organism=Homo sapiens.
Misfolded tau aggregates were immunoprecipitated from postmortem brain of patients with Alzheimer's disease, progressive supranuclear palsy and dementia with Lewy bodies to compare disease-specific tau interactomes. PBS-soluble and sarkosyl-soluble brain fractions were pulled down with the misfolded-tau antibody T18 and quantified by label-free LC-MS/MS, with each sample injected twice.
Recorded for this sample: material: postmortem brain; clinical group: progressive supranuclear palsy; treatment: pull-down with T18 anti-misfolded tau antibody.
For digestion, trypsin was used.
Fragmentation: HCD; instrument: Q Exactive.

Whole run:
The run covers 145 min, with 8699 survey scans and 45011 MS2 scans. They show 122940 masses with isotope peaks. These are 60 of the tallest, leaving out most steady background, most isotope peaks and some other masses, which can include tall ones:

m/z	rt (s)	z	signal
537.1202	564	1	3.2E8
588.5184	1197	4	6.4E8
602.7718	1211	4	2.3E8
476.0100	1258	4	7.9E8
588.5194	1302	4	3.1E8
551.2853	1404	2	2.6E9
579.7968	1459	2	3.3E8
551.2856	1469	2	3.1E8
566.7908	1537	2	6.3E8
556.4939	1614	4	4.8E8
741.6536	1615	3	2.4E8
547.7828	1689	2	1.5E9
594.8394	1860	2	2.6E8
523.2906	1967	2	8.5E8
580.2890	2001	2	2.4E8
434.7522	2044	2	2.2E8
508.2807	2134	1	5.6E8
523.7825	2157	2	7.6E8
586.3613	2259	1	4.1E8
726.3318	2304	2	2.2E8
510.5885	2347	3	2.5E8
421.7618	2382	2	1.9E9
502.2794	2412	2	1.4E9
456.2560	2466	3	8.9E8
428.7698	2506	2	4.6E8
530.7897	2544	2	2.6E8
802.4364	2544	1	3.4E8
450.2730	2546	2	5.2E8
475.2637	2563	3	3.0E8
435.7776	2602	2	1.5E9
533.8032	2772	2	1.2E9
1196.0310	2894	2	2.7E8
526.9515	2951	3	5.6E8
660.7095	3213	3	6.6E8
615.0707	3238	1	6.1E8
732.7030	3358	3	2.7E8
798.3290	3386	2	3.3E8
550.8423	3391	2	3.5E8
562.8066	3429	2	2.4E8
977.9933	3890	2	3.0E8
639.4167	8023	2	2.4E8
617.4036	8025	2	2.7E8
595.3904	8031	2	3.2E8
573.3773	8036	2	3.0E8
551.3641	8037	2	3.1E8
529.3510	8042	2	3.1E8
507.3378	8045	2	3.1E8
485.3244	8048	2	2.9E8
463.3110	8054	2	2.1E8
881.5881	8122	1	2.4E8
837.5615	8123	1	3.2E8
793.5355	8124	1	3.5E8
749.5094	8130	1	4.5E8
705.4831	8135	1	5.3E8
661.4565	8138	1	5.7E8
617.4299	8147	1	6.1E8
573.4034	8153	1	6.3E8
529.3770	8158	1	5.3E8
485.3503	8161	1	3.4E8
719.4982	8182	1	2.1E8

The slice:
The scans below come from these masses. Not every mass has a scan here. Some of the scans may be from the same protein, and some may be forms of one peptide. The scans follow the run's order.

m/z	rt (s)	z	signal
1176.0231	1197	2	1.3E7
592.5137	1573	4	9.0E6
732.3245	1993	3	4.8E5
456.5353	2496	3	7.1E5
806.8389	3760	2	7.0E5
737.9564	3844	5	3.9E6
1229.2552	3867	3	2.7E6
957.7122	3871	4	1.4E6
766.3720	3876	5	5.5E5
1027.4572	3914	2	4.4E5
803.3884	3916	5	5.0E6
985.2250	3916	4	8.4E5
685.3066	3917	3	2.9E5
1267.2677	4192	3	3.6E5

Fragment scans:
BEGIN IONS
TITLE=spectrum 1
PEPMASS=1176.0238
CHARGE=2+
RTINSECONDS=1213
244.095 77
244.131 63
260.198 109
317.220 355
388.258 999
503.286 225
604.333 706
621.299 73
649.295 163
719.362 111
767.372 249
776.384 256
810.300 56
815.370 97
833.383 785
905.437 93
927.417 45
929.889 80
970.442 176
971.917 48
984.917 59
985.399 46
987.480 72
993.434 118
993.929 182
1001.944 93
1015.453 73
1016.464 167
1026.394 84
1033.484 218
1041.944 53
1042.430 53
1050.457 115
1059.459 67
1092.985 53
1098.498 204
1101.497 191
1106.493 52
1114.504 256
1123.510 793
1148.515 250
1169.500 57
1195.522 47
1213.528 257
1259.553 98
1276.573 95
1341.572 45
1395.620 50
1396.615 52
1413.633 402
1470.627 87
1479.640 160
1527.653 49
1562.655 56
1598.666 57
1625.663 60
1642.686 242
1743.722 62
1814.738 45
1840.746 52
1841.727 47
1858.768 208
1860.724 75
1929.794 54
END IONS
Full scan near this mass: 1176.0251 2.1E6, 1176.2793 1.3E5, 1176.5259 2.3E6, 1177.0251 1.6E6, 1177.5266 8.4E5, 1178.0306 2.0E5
Potential peptides: not identified

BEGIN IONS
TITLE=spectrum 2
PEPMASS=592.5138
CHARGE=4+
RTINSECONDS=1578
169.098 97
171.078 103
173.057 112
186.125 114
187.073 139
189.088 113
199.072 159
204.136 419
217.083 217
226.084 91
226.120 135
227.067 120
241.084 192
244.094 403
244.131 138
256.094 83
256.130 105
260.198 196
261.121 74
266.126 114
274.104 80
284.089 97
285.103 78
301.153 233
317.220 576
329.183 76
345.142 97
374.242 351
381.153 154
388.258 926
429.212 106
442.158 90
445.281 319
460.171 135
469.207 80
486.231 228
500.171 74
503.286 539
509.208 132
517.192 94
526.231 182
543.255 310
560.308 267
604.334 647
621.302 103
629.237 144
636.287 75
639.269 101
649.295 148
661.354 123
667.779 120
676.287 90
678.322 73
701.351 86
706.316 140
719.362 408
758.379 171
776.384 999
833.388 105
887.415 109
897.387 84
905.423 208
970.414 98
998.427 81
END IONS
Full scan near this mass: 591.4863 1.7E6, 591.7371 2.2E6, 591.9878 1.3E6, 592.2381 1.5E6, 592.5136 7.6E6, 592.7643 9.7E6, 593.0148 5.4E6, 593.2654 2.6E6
Potential peptides:
- (cam)-KDQGGYTM(ox)HQDQEGDTDAGLK 65%
- K(cam)DQGGYTM(ox)HQDQEGDTDAGLK 5%
Source protein: Microtubule-associated protein tau (MAPT, P10636), if the peptide is right
Peak annotations under the best match: 173.057 internal GD, 186.125 b1, 187.073 internal EG, 189.088 internal DT-CO, 199.072 internal DT-H2O, 217.083 internal DT, 244.094 internal DQ, 256.094 internal GDT-H2O, 260.198 y2, 266.126 internal HQ, 274.104 internal GDT, 285.103 internal M(ox)H, 301.153 b2, 317.220 y3, 345.142 internal TDAG, 381.153 internal HQD, 388.258 y4, 429.212 b3, 469.207 b4-NH3, 486.231 b4, 503.286 y5, 526.231 b5-NH3, 543.255 b5, 604.334 y6, 667.779 b11++, 678.322 a6, 701.351 y7-H2O, 706.316 b6, 719.362 y7, 758.379 y8-H2O, 776.384 y8, 887.415 y9-H2O, 905.423 y9

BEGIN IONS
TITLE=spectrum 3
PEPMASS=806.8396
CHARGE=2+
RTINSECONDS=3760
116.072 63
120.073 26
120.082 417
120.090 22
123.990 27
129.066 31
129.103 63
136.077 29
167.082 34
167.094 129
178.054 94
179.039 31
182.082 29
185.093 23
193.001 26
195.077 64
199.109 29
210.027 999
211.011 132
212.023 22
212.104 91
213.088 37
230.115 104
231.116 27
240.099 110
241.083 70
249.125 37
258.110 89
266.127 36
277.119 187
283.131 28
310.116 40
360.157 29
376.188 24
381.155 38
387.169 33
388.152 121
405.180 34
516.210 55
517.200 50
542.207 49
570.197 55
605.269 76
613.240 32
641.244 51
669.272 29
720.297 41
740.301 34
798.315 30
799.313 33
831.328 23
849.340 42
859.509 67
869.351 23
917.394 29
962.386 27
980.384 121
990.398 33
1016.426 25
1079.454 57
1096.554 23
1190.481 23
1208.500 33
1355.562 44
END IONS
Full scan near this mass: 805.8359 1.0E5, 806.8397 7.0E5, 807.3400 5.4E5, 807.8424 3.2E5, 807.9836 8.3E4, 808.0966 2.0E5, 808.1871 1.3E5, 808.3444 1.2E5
Potential peptides:
- QEFEVMEDHAGTYG 99%
Source protein: Microtubule-associated protein tau (MAPT, P10636)
Peak annotations: 120.082 immonium F, 136.077 immonium Y, 230.115 a2, 240.099 b2-H2O, 241.083 b2-NH3, 258.110 b2, 266.127 internal HAG, 376.188 internal FEV, 381.155 internal DHAG, 387.169 b3-H2O, 388.152 b3-NH3, 405.180 b3, 516.210 b4-H2O, 517.200 b4-NH3, 605.269 y6, 669.272 y12-H2O++, 720.297 y7, 798.315 p-NH3++, 831.328 y8-H2O, 849.340 y8, 980.384 y9, 990.398 b8-H2O, 1079.454 y10, 1190.481 y11-H2O, 1208.500 y11, 1355.562 y12

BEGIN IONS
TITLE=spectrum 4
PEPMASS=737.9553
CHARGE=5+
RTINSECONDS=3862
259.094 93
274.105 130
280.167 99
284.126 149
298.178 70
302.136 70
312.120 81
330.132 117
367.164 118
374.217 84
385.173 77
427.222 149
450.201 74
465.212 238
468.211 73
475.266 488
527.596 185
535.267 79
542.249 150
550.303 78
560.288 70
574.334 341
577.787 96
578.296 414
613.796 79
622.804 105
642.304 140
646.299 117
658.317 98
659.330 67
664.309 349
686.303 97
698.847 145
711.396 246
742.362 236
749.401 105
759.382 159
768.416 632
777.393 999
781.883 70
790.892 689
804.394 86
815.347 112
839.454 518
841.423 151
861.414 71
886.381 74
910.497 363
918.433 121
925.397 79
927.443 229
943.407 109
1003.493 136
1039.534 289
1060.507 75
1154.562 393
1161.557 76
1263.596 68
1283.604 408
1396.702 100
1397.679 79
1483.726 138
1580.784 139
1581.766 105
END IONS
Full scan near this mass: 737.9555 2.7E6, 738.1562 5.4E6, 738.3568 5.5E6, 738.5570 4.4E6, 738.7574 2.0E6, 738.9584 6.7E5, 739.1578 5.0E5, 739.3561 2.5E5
Potential peptides:
- AQPHTEIPEGTTAEEAGIGDTPSLEDEAAGHVTQAR 99%
Source protein: a variant or close relative of Microtubule-associated protein tau (MAPT, P10636)
Peak annotations: 259.094 internal EE, 274.105 internal GDT, 280.167 internal PSL-H2O, 284.126 internal PEG, 298.178 internal PSL, 302.136 internal TAE, 312.120 internal AEE-H2O, 330.132 internal AEE, 374.217 y3, 385.173 internal PEGT, 427.222 internal PSLE, 465.212 internal PHTE, 475.266 y4, 527.596 y15+++, 535.267 b5, 542.249 internal PSLED, 574.334 y5, 577.787 y11++, 578.296 internal PHTEI, 622.804 b12-H2O++, 642.304 y12++, 646.299 b6-H2O, 658.317 b13-H2O++, 664.309 b6, 698.847 y13++, 711.396 y6, 742.362 y14++, 749.401 a7, 759.382 b7-H2O, 768.416 y7, 777.393 b7, 781.883 y15-H2O++, 790.892 y15++, 839.454 y8, 841.423 y16++, 910.497 y9, 918.433 y18-H2O++, 927.443 y18++, 1003.493 b9, 1039.534 y10, 1060.507 b10, 1154.562 y11, 1161.557 b11, 1283.604 y12, 1396.702 y13, 1483.726 y14, 1580.784 y15

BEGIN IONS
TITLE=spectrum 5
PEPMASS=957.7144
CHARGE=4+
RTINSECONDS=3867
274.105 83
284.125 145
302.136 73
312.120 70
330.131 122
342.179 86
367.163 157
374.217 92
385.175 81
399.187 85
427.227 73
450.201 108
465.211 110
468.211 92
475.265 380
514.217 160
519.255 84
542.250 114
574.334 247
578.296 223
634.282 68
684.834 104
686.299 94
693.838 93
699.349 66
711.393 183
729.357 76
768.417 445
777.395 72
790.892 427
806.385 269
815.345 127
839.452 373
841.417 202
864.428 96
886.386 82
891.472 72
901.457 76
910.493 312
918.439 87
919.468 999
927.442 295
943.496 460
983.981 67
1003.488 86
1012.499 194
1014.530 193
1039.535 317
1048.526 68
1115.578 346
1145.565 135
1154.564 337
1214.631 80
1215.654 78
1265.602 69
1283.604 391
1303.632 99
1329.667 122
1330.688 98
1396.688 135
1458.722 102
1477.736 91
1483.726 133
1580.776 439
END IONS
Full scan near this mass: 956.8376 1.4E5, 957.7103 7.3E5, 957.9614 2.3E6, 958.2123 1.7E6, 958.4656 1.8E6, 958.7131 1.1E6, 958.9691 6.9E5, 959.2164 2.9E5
Compared with scan 4, the neutral mass is about 142.09 Da heavier. The peaks in common include that scan's y11, y12, y13, y14, y15, y15++, y16++ and y18++. Moved by the same mass: that scan's b6 to 806.385 (b8 here), b7 to 919.468 (b9 here), b9 to 1145.565 (b11 here), b11 to 1303.632 (b13 here).
Potential peptides:
- AAAQPHTEIPEGTTAEEAGIGDTPSLEDEAAGHVTQAR 99%
Source protein: a variant or close relative of Microtubule-associated protein tau (MAPT, P10636)
Peak annotations: 274.105 internal GDT, 284.125 internal PEG, 302.136 internal TAE, 312.120 internal AEE-H2O, 330.131 internal AEE, 342.179 b4, 374.217 y3, 385.175 internal PEGT, 465.211 internal PHTE, 475.265 y4, 542.250 internal PSLED, 574.334 y5, 578.296 internal PHTEI, 693.838 b14-H2O++, 711.393 y6, 729.357 b15-H2O++, 768.417 y7, 790.892 y15++, 806.385 b8, 839.452 y8, 841.417 y16++, 891.472 a9, 901.457 b9-H2O, 910.493 y9, 918.439 y18-H2O++, 919.468 b9, 927.442 y18++, 983.981 y19++, 1003.488 y20-H2O++, 1012.499 y20++, 1039.535 y10, 1145.565 b11, 1154.564 y11, 1265.602 y12-H2O, 1283.604 y12, 1303.632 b13, 1396.688 y13, 1483.726 y14, 1580.776 y15

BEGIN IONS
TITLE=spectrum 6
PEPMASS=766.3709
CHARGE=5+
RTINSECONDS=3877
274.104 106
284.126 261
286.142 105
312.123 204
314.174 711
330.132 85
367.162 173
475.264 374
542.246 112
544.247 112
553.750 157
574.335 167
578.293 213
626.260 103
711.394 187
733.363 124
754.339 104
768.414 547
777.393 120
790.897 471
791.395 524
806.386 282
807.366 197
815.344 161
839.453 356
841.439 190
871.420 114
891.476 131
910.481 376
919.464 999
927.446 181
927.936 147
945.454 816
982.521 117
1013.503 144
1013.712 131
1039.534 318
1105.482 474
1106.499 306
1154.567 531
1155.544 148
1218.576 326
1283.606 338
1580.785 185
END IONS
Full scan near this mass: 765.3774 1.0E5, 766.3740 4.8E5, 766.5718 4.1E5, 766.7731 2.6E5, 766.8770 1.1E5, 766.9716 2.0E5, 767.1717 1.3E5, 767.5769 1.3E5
The same neutral mass as scan 5, in a different charge state and at about the same time. The peaks in common include that scan's y8, y9, y10, y11, y12, y15, y15++ and y18++.
Potential peptides:
- AAAQPHTEIPEGTTAEEAGIGDTPSLEDEAAGHVTQAR 90%
Source protein: a variant or close relative of Microtubule-associated protein tau (MAPT, P10636)
Peak annotations: 274.104 internal GDT, 284.126 internal PEG, 286.142 internal IGD, 312.123 internal AEE-H2O, 330.132 internal AEE, 475.264 y4, 542.246 internal PSLED, 574.335 y5, 578.293 internal PHTEI, 711.394 y6, 733.363 y14-H2O++, 768.414 y7, 790.897 y15++, 791.395 y15++ isotope, 806.386 b8, 839.453 y8, 891.476 a9, 910.481 y9, 919.464 b9, 927.446 y18++, 1039.534 y10, 1154.567 y11, 1218.576 b37+++, 1283.606 y12, 1580.785 y15

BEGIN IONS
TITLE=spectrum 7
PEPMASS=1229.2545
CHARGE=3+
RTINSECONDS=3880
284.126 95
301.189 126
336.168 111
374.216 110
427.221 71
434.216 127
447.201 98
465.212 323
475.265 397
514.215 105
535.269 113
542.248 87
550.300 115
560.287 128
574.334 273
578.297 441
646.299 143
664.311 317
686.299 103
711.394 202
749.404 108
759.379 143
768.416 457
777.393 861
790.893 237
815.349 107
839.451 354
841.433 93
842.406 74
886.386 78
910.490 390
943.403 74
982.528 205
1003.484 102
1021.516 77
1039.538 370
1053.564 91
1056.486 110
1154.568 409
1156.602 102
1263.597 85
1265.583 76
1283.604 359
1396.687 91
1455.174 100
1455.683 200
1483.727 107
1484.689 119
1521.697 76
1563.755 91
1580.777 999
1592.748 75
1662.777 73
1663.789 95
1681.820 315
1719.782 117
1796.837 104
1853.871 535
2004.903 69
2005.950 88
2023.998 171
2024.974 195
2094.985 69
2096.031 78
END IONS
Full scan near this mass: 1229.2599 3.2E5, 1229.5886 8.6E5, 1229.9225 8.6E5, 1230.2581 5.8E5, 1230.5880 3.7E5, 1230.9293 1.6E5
Same neutral mass as scan 4, in a different charge state and at about the same time. The peaks in common include scan 4's y9, y10, y11, y12, y13, y14, y15 and y15++.
Potential peptides:
- AQPHTEIPEGTTAEEAGIGDTPSLEDEAAGHVTQAR 99%
Source protein: a variant or close relative of Microtubule-associated protein tau (MAPT, P10636)
Peak annotations: 284.126 internal PEG, 336.168 internal PHT, 374.216 y3, 427.221 internal PSLE, 434.216 b4, 465.212 internal PHTE, 475.265 y4, 535.269 b5, 542.248 internal PSLED, 574.334 y5, 578.297 internal PHTEI, 646.299 b6-H2O, 664.311 b6, 711.394 y6, 759.379 b7-H2O, 768.416 y7, 777.393 b7, 790.893 y15++, 839.451 y8, 910.490 y9, 1003.484 b9, 1021.516 y10-H2O, 1039.538 y10, 1154.568 y11, 1265.583 y12-H2O, 1283.604 y12, 1396.687 y13, 1455.174 y29++, 1455.683 y29++ isotope, 1483.727 y14, 1563.755 y15-NH3, 1580.777 y15, 1662.777 b16, 1663.789 y16-H2O, 1681.820 y16, 1719.782 b17, 1796.837 y17, 1853.871 y18, 2004.903 b20, 2005.950 y20-H2O, 2023.998 y20, 2094.985 y21

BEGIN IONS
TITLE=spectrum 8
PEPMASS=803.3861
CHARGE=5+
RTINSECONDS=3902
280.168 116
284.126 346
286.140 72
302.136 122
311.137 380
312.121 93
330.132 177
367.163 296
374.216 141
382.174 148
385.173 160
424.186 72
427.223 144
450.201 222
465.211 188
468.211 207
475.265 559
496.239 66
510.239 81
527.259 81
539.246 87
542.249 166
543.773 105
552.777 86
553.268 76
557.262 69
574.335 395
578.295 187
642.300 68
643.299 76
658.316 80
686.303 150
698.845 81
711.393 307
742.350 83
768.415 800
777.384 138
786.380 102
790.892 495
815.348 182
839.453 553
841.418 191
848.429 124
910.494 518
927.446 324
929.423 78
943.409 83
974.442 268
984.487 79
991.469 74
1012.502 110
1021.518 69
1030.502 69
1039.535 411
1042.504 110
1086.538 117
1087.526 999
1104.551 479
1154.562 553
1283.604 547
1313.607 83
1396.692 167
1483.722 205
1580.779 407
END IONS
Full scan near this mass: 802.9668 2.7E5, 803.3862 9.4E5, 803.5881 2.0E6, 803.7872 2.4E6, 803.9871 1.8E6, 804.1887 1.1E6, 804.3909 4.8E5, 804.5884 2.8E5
Potential peptides: no peptide assigned

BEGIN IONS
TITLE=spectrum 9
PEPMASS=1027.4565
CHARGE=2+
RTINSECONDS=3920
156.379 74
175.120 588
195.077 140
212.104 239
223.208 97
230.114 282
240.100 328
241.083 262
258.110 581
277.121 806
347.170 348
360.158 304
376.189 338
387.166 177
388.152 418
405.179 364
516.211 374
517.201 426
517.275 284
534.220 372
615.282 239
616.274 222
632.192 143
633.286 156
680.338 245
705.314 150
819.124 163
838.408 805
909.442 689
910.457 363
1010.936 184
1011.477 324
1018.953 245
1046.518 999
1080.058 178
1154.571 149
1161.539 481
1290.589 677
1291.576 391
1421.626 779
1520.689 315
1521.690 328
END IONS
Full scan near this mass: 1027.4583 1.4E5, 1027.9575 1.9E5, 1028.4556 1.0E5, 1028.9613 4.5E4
Relative to scan 3, this peptide measures about 441.23 Da heavier. Recurring here: scan 3's b2 and b3. Moved by the same mass: that scan's y6 to 1046.518 (y10 here), y7 to 1161.539 (y11 here), y8 to 1290.589 (y12 here), y9 to 1421.626 (y13 here), y10 to 1520.689 (y14 here).
Potential peptides:
- QEFEVMEDHAGTYGLGDR 99%
Source protein: Microtubule-associated protein tau (MAPT, P10636)
Peak annotations: 175.120 y1, 230.114 a2, 240.100 b2-H2O, 241.083 b2-NH3, 258.110 b2, 277.121 internal EF, 347.170 y3, 360.158 internal EVM, 376.189 internal FEV, 387.166 b3-H2O, 388.152 b3-NH3, 405.179 b3, 516.211 b4-H2O, 517.201 b4-NH3, 517.275 y5, 534.220 b4, 615.282 b5-H2O, 633.286 b5, 680.338 y6, 838.408 y8, 909.442 y9, 1018.953 p-NH3++, 1046.518 y10, 1161.539 y11, 1290.589 y12, 1421.626 y13, 1520.689 y14, 1521.690 y14 isotope

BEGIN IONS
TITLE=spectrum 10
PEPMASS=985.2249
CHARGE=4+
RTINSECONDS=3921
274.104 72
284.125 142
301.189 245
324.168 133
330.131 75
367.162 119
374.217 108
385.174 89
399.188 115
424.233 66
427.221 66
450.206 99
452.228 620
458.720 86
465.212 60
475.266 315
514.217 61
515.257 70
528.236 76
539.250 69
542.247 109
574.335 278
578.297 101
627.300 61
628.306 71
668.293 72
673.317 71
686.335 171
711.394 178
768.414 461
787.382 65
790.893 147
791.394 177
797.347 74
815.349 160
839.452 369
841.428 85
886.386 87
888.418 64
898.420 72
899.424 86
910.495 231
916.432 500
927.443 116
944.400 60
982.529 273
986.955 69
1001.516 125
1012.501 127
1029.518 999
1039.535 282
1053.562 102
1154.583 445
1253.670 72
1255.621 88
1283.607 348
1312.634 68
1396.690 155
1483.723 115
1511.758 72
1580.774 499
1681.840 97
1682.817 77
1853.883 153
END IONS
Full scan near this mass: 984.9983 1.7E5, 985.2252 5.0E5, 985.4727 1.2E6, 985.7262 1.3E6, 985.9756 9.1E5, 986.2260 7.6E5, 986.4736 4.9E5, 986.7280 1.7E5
Against scan 5, the neutral mass is about 110.04 Da heavier. Recurring here: scan 5's y10, y12, y13, y14, y15, y15++, y18++ and y20++. Moved by the same mass: that scan's b8 to 916.432 (b9 here), b9 to 1029.518 (b10 here), b11 to 1255.621 (b12 here).
Potential peptides:
- QAAAQPHT(-h2o)EIPEGTTAEEAGIGDTPSLEDEAAGHVTQAR 50%
- QAAAQPHTE(-h2o)IPEGTTAEEAGIGDTPSLEDEAAGHVTQAR 20%
Source protein: a variant or close relative of Microtubule-associated protein tau (MAPT, P10636), if the peptide is right
Peak annotations under the best match: 274.104 internal GDT, 284.125 internal PEG, 324.168 b4-H2O, 330.131 internal AEE, 374.217 y3, 385.174 internal PEGT, 427.221 internal PSLE, 450.206 b9-NH3++, 452.228 b5-H2O, 458.720 b9++, 475.266 y4, 515.257 b10++, 542.247 internal PSLED, 574.335 y5, 628.306 b12++, 686.335 b7-H2O, 711.394 y6, 768.414 y7, 787.382 b8, 790.893 y15++, 791.394 y15++ isotope, 839.452 y8, 898.420 b9-H2O, 910.495 y9, 916.432 b9, 927.443 y18++, 1001.516 a10, 1012.501 y20++, 1029.518 b10, 1039.535 y10, 1255.621 b12, 1283.607 y12, 1312.634 b13, 1396.690 y13, 1483.723 y14, 1580.774 y15, 1681.840 y16, 1853.883 y18

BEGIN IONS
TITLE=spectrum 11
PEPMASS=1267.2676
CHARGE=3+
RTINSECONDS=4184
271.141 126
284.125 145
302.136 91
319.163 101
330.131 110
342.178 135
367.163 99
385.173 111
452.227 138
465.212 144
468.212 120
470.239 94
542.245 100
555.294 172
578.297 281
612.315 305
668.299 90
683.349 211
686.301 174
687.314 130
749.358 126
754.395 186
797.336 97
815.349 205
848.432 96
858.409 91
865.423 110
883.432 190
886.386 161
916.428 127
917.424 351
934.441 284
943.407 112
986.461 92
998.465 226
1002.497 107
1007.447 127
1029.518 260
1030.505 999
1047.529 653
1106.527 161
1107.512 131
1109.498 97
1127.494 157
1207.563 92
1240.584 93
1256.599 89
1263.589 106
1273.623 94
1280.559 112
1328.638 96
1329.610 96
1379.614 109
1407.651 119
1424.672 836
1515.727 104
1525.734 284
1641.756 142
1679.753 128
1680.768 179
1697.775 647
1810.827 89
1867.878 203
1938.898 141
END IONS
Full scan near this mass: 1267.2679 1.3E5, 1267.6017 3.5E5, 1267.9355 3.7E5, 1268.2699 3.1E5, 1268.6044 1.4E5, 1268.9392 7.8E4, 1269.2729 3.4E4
Potential peptides:
- QAAAQPHTEIPEGTTAEEAGIGDTPSLEDEAAGHVTQA 99%
Source protein: a variant or close relative of Microtubule-associated protein tau (MAPT, P10636)
Peak annotations: 271.141 b3, 284.125 internal PEG, 302.136 y3-NH3, 319.163 y3, 330.131 internal AEE, 342.178 b4, 385.173 internal PEGT, 452.227 b5-H2O, 465.212 internal PHTE, 470.239 b5, 542.245 internal PSLED, 555.294 y5, 578.297 internal PHTEI, 612.315 y6, 683.349 y7, 754.395 y8, 858.409 b17-NH3++, 865.423 y9-H2O, 883.432 y9, 916.428 b9-H2O, 917.424 b9-NH3, 934.441 b9, 986.461 b20-H2O++, 998.465 y10, 1029.518 b10-H2O, 1030.505 b10-NH3, 1047.529 b10, 1109.498 y11-H2O, 1127.494 y11, 1240.584 y12, 1256.599 b12-NH3, 1273.623 b12, 1328.638 b27-NH3++, 1407.651 y14-NH3, 1424.672 y14, 1515.727 b15-NH3, 1525.734 y15, 1679.753 y17-H2O, 1680.768 y17-H2O isotope, 1697.775 y17, 1867.878 y19, 1938.898 y20

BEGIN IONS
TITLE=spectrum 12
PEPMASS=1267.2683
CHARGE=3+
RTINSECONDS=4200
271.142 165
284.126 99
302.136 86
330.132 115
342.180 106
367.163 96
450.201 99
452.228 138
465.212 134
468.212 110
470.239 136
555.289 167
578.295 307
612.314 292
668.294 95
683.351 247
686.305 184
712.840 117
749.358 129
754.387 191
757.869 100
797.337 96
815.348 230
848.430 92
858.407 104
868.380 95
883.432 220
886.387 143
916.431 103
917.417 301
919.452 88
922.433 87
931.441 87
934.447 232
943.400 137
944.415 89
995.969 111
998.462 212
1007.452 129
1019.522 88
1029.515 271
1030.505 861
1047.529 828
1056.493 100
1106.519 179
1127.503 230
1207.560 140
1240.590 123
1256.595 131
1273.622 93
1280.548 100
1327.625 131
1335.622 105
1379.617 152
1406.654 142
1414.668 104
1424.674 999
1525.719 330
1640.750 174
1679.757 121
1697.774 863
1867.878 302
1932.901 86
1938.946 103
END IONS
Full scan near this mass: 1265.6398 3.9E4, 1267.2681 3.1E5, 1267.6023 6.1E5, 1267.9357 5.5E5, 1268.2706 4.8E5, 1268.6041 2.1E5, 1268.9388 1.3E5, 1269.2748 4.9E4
Same precursor as scan 11 and at about the same time. Shared peaks include scan 11's y9, y10, y11, y12, y14, y15, y17 and y19.
Potential peptides:
- QAAAQPHTEIPEGTTAEEAGIGDTPSLEDEAAGHVTQA 99%
Source protein: a variant or close relative of Microtubule-associated protein tau (MAPT, P10636)
Peak annotations: 271.142 b3, 284.126 internal PEG, 302.136 y3-NH3, 330.132 internal AEE, 342.180 b4, 452.228 b5-H2O, 465.212 internal PHTE, 470.239 b5, 555.289 y5, 578.295 internal PHTEI, 612.314 y6, 683.351 y7, 712.840 y14++, 754.387 y8, 757.869 b15-H2O++, 858.407 b17-NH3++, 883.432 y9, 916.431 b9-H2O, 917.417 b9-NH3, 922.433 b18-H2O++, 931.441 b18++, 934.447 b9, 998.462 y10, 1029.515 b10-H2O, 1030.505 b10-NH3, 1047.529 b10, 1127.503 y11, 1240.590 y12, 1256.595 b12-NH3, 1273.622 b12, 1327.625 y13, 1406.654 y14-H2O, 1414.668 b14-NH3, 1424.674 y14, 1525.719 y15, 1640.750 y16, 1679.757 y17-H2O, 1697.774 y17, 1867.878 y19, 1932.901 b19

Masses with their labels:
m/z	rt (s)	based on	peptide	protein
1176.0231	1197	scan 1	unlabelled	-
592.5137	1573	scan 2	(cam)-KDQGGYTM(ox)HQDQEGDTDAGLK (uncertain)	MAPT, if the peptide is right
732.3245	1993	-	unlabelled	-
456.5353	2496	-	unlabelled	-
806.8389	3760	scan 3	QEFEVMEDHAGTYG	MAPT
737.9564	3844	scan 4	AQPHTEIPEGTTAEEAGIGDTPSLEDEAAGHVTQAR	a variant or close relative of MAPT
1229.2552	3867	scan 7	AQPHTEIPEGTTAEEAGIGDTPSLEDEAAGHVTQAR	a variant or close relative of MAPT
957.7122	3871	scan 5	AAAQPHTEIPEGTTAEEAGIGDTPSLEDEAAGHVTQAR	a variant or close relative of MAPT
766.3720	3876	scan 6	AAAQPHTEIPEGTTAEEAGIGDTPSLEDEAAGHVTQAR	a variant or close relative of MAPT
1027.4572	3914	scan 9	QEFEVMEDHAGTYGLGDR	MAPT
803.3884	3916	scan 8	unlabelled	-
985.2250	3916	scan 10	QAAAQPHT(-h2o)EIPEGTTAEEAGIGDTPSLEDEAAGHVTQAR (uncertain)	a variant or close relative of MAPT, if the peptide is right
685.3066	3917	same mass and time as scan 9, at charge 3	QEFEVMEDHAGTYGLGDR	MAPT
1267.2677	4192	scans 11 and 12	QAAAQPHTEIPEGTTAEEAGIGDTPSLEDEAAGHVTQA	a variant or close relative of MAPT

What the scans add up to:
- Scans 3, 4, 5, 6, 7, 9, 11 and 12: 5 peptides of Microtubule-associated protein tau (MAPT, P10636) or of its close relatives. Scans 2 and 10 may belong here too.